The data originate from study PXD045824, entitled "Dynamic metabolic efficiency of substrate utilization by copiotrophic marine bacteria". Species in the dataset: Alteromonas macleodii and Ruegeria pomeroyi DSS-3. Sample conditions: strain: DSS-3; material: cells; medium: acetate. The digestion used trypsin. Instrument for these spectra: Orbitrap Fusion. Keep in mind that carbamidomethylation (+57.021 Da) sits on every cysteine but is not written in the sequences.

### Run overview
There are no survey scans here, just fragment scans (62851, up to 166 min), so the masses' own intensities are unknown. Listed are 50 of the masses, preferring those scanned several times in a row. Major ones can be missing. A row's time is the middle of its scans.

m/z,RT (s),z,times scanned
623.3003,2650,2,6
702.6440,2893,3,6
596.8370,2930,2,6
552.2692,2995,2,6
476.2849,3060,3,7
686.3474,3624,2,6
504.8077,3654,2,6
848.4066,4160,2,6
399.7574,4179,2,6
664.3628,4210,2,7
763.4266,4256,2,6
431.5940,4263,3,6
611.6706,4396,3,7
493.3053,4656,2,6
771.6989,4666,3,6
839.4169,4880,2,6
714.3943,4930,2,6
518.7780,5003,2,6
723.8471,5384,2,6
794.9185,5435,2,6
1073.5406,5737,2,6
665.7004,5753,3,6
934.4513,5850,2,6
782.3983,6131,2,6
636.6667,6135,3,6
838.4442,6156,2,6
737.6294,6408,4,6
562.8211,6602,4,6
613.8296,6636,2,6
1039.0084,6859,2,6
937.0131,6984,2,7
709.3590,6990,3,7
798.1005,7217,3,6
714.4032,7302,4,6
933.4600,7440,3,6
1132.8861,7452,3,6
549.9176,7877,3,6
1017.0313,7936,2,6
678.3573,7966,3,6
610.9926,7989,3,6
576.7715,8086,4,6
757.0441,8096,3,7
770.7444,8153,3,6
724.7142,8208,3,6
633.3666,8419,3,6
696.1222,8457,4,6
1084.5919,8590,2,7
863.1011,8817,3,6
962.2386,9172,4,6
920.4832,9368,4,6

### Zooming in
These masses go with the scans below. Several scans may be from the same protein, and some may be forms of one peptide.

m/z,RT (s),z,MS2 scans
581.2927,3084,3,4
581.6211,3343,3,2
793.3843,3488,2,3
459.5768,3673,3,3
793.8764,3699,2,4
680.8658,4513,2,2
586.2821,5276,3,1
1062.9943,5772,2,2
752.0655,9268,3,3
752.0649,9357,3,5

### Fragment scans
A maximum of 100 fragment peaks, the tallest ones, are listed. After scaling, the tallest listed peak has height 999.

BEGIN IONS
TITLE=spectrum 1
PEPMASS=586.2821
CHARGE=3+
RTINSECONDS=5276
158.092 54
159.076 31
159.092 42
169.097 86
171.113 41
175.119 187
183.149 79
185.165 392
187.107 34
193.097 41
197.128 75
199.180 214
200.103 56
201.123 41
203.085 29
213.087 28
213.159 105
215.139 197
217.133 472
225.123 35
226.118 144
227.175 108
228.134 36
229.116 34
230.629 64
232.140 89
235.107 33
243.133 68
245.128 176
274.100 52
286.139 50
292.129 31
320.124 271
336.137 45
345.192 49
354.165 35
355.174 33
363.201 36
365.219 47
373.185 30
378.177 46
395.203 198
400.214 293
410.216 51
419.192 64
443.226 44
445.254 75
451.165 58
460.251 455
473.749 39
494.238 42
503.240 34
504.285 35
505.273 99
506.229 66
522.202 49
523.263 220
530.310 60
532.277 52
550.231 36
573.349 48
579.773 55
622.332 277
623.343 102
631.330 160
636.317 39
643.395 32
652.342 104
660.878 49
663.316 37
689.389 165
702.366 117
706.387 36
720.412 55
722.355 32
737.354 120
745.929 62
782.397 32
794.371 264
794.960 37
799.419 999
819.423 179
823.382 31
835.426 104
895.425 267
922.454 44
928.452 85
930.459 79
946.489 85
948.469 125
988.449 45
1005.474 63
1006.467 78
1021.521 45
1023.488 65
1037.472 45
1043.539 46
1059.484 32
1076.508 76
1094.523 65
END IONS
Assigned peaks:
175.119  y1
232.140  y2
395.203  y3
523.263  y4
622.332  y5
737.354  y6
794.371  y7
895.425  y8
1023.488  y9
1094.523  y10
213.159  b2
532.277  b5
663.316  b6
158.092  y1-17
378.177  y3-17
1005.474  y9-18
1006.467  y9-17
503.240  y9-18^2
1076.508  y10-18
185.165  a2
286.139  int. IDG
320.124  int. DGF
336.137  int. GFM
451.165  int. DGFM
Suggested sequence: VIDGFMAQTGDVQYGR, firm
Likely interfering peptide: IKESDYSVDFLPSTR (3+), giving y3 363.201, y4 460.251, b7 823.382, y7 835.426, b8 922.454, b9 1037.472

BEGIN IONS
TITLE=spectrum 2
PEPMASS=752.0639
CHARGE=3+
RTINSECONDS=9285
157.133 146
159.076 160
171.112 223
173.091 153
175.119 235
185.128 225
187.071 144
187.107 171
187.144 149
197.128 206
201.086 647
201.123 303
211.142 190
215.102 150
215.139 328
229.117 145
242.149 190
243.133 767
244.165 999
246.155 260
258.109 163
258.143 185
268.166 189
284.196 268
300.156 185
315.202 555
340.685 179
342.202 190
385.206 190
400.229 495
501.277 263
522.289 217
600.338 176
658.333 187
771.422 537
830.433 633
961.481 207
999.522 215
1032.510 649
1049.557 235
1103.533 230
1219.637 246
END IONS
Assigned peaks:
244.165  y2
315.202  y3
658.333  y6
771.422  y7
999.522  y9
243.133  b2
342.202  b3
215.139  a2
258.109  int. AGE
258.143  int. GTV
268.166  int. VAP
300.156  int. EVA
Suggested sequence: IEVAGEANGTVTIDLLEDVAPK, good

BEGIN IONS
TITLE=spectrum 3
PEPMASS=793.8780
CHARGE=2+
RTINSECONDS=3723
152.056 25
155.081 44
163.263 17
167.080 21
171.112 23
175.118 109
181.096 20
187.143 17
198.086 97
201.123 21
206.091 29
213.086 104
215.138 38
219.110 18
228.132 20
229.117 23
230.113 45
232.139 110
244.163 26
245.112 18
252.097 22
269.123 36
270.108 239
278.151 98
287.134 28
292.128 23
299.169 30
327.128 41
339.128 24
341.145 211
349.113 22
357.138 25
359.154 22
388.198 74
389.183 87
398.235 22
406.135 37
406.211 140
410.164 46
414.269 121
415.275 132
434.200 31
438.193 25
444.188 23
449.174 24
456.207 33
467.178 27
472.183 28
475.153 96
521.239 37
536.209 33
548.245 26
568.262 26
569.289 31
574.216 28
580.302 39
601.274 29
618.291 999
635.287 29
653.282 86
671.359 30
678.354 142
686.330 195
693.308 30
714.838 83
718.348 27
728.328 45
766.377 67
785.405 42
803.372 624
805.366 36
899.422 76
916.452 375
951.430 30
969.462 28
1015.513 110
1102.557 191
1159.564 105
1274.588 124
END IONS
Assigned peaks:
278.151  y2
406.211  y3
521.239  y4
618.291  y5
803.372  y7
916.452  y8
1015.513  y9
1102.557  y10
1159.564  y11
1274.588  y12
686.330  y13^2
714.838  y14^2
969.462  b11
388.198  y3-18
389.183  y3-17
601.274  y5-17
728.328  y6-18
899.422  y8-17
198.086  b3-18
410.164  b5-18
653.282  b8-18
766.377  b9-18
155.081  int. GP
171.112  int. IG
213.086  int. PN(+0.98)
270.108  int. GPN(+0.98)
299.169  int. IGQ
327.128  int. GPN(+0.98)G
341.145  int. QPD
357.138  int. PN(+0.98)GS
359.154  int. N(+0.98)GSV
456.207  int. PN(+0.98)GSV
472.183  int. PDQM
569.289  int. PN(+0.98)GSVI
Suggested sequence: GTGPN(+0.98)GSVIGQPDQMK, firm

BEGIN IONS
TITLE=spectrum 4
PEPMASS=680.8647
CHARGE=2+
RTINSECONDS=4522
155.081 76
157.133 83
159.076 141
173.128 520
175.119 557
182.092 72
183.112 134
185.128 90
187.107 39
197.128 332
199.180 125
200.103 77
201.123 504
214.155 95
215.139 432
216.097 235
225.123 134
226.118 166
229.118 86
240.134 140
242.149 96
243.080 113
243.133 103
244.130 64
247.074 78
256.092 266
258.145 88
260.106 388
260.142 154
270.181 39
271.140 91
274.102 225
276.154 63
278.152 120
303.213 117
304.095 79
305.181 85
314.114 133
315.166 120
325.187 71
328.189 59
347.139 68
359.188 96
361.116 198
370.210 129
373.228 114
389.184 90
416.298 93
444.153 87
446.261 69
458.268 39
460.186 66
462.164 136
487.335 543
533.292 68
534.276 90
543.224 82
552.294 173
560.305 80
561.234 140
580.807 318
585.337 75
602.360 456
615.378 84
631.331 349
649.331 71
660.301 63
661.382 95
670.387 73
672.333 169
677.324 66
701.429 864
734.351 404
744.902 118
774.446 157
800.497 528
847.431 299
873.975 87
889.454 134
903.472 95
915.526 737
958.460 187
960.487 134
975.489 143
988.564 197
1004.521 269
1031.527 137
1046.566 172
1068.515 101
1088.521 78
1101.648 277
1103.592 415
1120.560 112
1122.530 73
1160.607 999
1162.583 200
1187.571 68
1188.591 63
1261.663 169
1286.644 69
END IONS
Assigned peaks:
175.119  y1
303.213  y2
416.298  y3
487.335  y4
602.360  y5
701.429  y6
800.497  y7
915.526  y8
458.268  y8^2
1046.566  y9
1103.592  y10
552.294  y10^2
1160.607  y11
580.807  y11^2
1261.663  y12
631.331  y12^2
201.123  b2
258.145  b3
315.166  b4
561.234  b6
660.301  b7
585.337  y5-17
183.112  b2-18
240.134  b3-18
543.224  b6-18
173.128  a2
157.133  int. AI-28
159.076  int. TG
185.128  int. AI
216.097  int. TGG
247.074  int. MD
304.095  int. GMD
347.139  int. TGGM
361.116  int. GGMD
Suggested sequence: VTGGMDVVDAIKR, firm
Likely interfering peptide: MQVTETLNEGLK (2+), giving b2 260.106, y4 446.261, y5 560.305, y8 903.472, y9 1004.521

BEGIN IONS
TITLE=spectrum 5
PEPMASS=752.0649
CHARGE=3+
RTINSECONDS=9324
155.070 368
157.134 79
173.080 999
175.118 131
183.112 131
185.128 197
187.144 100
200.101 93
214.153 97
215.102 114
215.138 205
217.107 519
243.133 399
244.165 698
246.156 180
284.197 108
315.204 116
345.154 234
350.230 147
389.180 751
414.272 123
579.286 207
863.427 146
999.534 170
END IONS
Same precursor as scan 2. Shared peaks include scan 2's b2, y2, y3 and y9.
Assigned peaks:
244.165  y2
315.204  y3
414.272  y4
999.534  y9
243.133  b2
215.138  a2
Suggested sequence: IEVAGEANGTVTIDLLEDVAPK, tentative

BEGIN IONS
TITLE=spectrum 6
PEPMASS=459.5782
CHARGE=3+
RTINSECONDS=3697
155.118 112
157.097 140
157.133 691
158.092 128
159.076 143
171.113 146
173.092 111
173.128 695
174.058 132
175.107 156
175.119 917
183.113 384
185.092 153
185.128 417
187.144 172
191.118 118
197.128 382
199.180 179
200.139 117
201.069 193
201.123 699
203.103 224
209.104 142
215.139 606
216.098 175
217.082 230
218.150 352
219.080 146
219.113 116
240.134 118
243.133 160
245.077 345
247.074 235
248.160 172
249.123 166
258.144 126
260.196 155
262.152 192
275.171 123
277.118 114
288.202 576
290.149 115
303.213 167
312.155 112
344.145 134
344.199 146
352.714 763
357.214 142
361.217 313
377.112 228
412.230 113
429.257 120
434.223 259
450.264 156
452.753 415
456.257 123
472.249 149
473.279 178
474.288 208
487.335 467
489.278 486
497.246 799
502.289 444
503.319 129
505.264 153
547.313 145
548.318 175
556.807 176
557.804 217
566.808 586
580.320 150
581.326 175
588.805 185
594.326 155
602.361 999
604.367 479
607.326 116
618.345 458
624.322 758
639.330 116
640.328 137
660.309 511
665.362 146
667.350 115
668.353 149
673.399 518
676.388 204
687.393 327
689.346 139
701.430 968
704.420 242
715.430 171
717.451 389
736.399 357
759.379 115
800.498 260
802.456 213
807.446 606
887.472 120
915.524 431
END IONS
Relative to scan 4, this peptide measures about 16.00 Da heavier. Recurring here: that scan's b3, y1, y2, y4, y5, y6, y7 and y8. Moved by the same mass, divided by the ion's charge: scan 4's y11^2 to 588.805, y12^2 to 639.330.
Assigned peaks:
175.119  y1
303.213  y2
487.335  y4
602.361  y5
701.430  y6
800.498  y7
915.524  y8
588.805  y11^2
639.330  y12^2
201.123  b2
258.144  b3
158.092  y1-17
200.139  y3-17^2
556.807  y11-64^2
607.326  y12-64^2
183.113  b2-18
240.134  b3-18
173.128  a2
216.098  int. TGG
377.112  int. GGM(+15.99)D
Suggested sequence: VTGGM(+15.99)DVVDAIKR, firm
Likely interfering peptide: RPQDYVALTDAK (3+), giving y2 218.150, y4 434.223, b4 497.246, y6 618.345, b5 660.309, b6 759.379

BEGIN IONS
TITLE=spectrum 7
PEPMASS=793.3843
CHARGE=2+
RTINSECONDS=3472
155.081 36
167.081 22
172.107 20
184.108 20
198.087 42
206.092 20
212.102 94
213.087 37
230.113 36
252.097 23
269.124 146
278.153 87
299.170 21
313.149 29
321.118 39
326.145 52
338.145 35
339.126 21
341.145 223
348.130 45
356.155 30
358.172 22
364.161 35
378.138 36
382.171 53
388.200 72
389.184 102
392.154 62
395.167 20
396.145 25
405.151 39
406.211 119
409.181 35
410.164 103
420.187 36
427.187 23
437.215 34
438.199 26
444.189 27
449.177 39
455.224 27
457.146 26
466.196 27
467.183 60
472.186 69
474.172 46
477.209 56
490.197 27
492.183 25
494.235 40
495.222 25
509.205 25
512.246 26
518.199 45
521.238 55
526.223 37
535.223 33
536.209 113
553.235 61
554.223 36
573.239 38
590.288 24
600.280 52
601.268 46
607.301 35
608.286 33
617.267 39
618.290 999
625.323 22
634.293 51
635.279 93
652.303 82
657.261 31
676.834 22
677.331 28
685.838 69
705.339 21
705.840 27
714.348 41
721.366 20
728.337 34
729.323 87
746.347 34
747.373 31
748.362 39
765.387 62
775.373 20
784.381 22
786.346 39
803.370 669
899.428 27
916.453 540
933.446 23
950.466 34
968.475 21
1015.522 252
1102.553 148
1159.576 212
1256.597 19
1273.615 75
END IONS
Relative to scan 3, this peptide measures about 0.99 Da lighter. Shared peaks include that scan's y3, y4, y5, y7, y8, y9, y10 and y11. Shifted by that mass, divided by the ion's charge: scan 3's b11 to 968.475, y12 to 1273.615, y13^2 to 685.838, y14^2 to 714.348.
Assigned peaks:
278.153  y2
406.211  y3
521.238  y4
618.290  y5
746.347  y6
803.370  y7
916.453  y8
1015.522  y9
1102.553  y10
1159.576  y11
1273.615  y12
685.838  y13^2
714.348  y14^2
313.149  b4
968.475  b11
388.200  y3-18
389.184  y3-17
600.280  y5-18
601.268  y5-17
728.337  y6-18
729.323  y6-17
786.346  y7-17
899.428  y8-17
1256.597  y12-17
676.834  y13-18^2
677.331  y13-17^2
705.339  y14-18^2
705.840  y14-17^2
198.087  b3-18
409.181  b5-18
410.164  b5-17
467.183  b6-17
553.235  b7-18
554.223  b7-17
652.303  b8-18
765.387  b9-18
950.466  b11-18
784.381  parent-18^2
155.081  int. GP
184.108  int. PN-28
212.102  int. PN
213.087  int. PD
269.124  int. GPN
299.170  int. IGQ
326.145  int. GPNG
341.145  int. QPD
356.155  int. PNGS
358.172  int. NGSV
455.224  int. PNGSV
472.186  int. PDQM
Suggested sequence: GTGPNGSVIGQPDQMK, firm

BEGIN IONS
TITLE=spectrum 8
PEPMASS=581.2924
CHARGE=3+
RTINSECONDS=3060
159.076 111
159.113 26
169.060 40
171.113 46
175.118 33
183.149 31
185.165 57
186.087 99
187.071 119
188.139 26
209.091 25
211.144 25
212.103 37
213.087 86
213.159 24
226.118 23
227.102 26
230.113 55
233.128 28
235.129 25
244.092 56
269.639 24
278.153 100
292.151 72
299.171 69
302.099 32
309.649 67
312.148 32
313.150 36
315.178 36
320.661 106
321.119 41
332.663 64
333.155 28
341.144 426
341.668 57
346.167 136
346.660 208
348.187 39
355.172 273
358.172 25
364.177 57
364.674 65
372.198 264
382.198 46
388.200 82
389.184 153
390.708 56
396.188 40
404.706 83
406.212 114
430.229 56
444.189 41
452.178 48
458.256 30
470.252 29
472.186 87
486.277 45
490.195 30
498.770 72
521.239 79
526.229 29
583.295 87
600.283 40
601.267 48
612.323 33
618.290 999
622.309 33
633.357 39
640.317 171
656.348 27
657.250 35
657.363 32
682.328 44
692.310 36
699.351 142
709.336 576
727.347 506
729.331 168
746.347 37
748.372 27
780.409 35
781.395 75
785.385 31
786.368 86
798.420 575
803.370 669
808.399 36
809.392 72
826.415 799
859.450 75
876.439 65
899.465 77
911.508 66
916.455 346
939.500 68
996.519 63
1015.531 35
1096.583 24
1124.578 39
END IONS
Compared with scan 7, the neutral mass is about 156.10 Da heavier. Shared peaks include that scan's y2, y3, y4, y5, y6, y7, y8 and y9. Moved by the same mass: scan 7's b11 to 1124.578 (b12 here).
Assigned peaks:
278.153  y2
406.212  y3
521.239  y4
618.290  y5
309.649  y5^2
746.347  y6
803.370  y7
916.455  y8
1015.531  y9
315.178  b3
372.198  b4
235.129  b5^2
583.295  b6
292.151  b6^2
640.317  b7
320.661  b7^2
727.347  b8
364.177  b8^2
826.415  b9
939.500  b10
470.252  b10^2
996.519  b11
1124.578  b12
388.200  y3-18
389.184  y3-17
600.283  y5-18
601.267  y5-17
364.674  y6-18^2
355.172  b4-17
622.309  b7-18
312.148  b7-17^2
709.336  b8-18
808.399  b9-18
809.392  b9-17
404.706  b9-18^2
612.323  a7
699.351  a8
798.420  a9
911.508  a10
1096.583  a12
159.076  int. GT
171.113  int. IG
185.165  int. VI-28
186.087  int. GQ
212.103  int. PN
213.087  int. PD
213.159  int. VI
226.118  int. QP
244.092  int. DQ
299.171  int. IGQ
313.150  int. GTGP
341.144  int. QPD
358.172  int. NGSV
472.186  int. PDQM
Suggested sequence: RGTGPNGSVIGQPDQMK, firm

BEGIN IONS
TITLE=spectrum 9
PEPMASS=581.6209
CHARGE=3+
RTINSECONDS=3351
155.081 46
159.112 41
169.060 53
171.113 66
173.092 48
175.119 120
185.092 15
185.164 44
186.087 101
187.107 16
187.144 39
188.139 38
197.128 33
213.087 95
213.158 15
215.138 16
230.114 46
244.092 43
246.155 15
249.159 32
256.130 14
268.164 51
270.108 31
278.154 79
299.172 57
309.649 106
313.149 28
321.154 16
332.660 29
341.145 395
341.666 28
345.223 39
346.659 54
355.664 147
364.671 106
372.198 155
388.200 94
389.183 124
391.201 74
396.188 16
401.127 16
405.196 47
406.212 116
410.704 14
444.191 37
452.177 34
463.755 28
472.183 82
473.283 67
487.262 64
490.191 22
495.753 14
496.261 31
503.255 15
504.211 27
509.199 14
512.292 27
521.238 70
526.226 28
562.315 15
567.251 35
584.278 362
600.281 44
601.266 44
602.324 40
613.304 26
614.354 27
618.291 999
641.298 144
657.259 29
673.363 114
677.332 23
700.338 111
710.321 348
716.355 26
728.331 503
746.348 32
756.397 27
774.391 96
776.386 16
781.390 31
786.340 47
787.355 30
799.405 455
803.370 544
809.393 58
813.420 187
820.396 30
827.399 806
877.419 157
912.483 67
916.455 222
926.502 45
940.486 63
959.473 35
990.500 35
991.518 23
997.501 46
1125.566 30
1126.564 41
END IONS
Compared with scan 8, the neutral mass is about 0.99 Da heavier. Shared peaks include scan 8's y2, y3, y4, y5, y5^2, y6, y7 and y8. Moved by the same mass, divided by the ion's charge: that scan's b6 to 584.278, b7 to 641.298, b7^2 to 321.154, b8 to 728.331, b8^2 to 364.671.
Assigned peaks:
278.154  y2
406.212  y3
521.238  y4
618.291  y5
309.649  y5^2
746.348  y6
803.370  y7
916.455  y8
372.198  b4
584.278  b6
641.298  b7
321.154  b7^2
728.331  b8
364.671  b8^2
827.399  b9
940.486  b10
997.501  b11
1125.566  b12
388.200  y3-18
389.183  y3-17
504.211  y4-17
600.281  y5-18
601.266  y5-17
786.340  y7-17
677.332  y13-18^2
567.251  b6-17
710.321  b8-18
355.664  b8-18^2
809.393  b9-18
405.196  b9-18^2
613.304  a7
700.338  a8
799.405  a9
912.483  a10
155.081  int. GP
159.112  int. SV-28
171.113  int. IG
185.092  int. PN(+0.98)-28
185.164  int. VI-28
186.087  int. GQ
187.107  int. SV
213.087  int. PN(+0.98)
213.158  int. VI
244.092  int. DQ
256.130  int. TGP
270.108  int. GPN(+0.98)
299.172  int. IGQ
313.149  int. GTGP
341.145  int. QPD
472.183  int. PDQM
1126.564  b12+i
Suggested sequence: RGTGPN(+0.98)GSVIGQPDQMK, firm

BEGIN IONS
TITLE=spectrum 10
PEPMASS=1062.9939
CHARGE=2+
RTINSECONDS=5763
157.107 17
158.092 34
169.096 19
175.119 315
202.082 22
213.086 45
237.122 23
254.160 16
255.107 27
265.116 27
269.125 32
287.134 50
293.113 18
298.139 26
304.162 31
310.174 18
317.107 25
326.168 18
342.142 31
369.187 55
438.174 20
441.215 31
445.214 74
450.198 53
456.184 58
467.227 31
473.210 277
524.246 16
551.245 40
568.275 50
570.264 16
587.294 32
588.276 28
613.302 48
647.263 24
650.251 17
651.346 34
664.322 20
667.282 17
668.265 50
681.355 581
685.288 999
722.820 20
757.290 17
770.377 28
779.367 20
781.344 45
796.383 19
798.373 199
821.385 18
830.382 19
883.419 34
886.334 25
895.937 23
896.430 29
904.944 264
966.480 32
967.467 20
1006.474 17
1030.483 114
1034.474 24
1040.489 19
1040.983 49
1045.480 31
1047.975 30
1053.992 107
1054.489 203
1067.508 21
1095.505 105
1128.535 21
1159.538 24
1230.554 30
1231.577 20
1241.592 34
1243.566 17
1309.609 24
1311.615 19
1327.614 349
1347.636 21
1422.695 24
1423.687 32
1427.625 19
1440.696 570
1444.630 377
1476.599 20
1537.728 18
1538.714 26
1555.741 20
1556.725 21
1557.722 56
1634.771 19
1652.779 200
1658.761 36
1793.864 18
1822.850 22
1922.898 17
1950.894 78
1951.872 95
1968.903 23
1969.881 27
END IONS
Assigned peaks:
175.119  y1
304.162  y2
467.227  y3
568.275  y4
681.355  y5
796.383  y6
883.419  y7
1030.483  y8
1159.538  y9
1230.554  y10
1327.614  y11
664.322  y11^2
1440.696  y12
1555.741  y13
1652.779  y14
904.944  y15^2
1034.474  y18^2
202.082  b3
317.107  b4
473.210  b5
570.264  b6
685.288  b7
798.373  b8
1095.505  b11
1444.630  b14
722.820  b14^2
1557.722  b15
779.367  b15^2
1658.761  b16
1950.894  b18
157.107  y1-18
158.092  y1-17
287.134  y2-17
450.198  y3-17
551.245  y4-17
1309.609  y11-18
1422.695  y12-18
1423.687  y12-17
1537.728  y13-18
1538.714  y13-17
1634.771  y14-18
895.937  y15-18^2
896.430  y15-17^2
456.184  b5-17
667.282  b7-18
668.265  b7-17
781.344  b8-17
1311.615  b13-18
1427.625  b14-17
821.385  b16-17^2
445.214  a5
770.377  a8
1067.508  a11
1053.992  parent-18^2
1054.489  parent-17^2
169.096  int. PA
213.086  int. PD
237.122  int. TY-28
254.160  int. RP
265.116  int. TY
293.113  int. YE
298.139  int. PAE
326.168  int. PDL
369.187  int. DRP
647.263  int. PAEFSD
Suggested sequence: GGSDRPDLPAEFSDITYER, firm

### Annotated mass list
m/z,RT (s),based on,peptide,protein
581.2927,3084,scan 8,RGTGPNGSVIGQPDQMK,Peptidyl-prolyl cis-trans isomerase (Q5LR96)
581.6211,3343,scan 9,RGTGPN(+0.98)GSVIGQPDQMK,Peptidyl-prolyl cis-trans isomerase (Q5LR96)
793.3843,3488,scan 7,GTGPNGSVIGQPDQMK,Peptidyl-prolyl cis-trans isomerase (Q5LR96)
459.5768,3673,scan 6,VTGGM(+15.99)DVVDAIKR,Peptidyl-prolyl cis-trans isomerase (Q5LR96)
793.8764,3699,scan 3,GTGPN(+0.98)GSVIGQPDQMK,Peptidyl-prolyl cis-trans isomerase (Q5LR96)
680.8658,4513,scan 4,VTGGMDVVDAIKR,Peptidyl-prolyl cis-trans isomerase (Q5LR96)
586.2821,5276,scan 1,VIDGFMAQTGDVQYGR,Peptidyl-prolyl cis-trans isomerase (Q5LR96)
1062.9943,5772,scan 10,GGSDRPDLPAEFSDITYER,Peptidyl-prolyl cis-trans isomerase (Q5LR96)
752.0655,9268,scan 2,IEVAGEANGTVTIDLLEDVAPK,Peptidyl-prolyl cis-trans isomerase (Q5LR96)
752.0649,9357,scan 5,IEVAGEANGTVTIDLLEDVAPK (uncertain),"Peptidyl-prolyl cis-trans isomerase (Q5LR96), if the peptide is right"

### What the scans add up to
- Scans 1, 2, 3, 4, 6, 7, 8, 9 and 10: 6 peptides of Peptidyl-prolyl cis-trans isomerase (SPO2233, Q5LR96). These scans cover residues 22-43, 65-80, 91-109 and 147-175 of its 181 residues. Scan 5 may belong here too.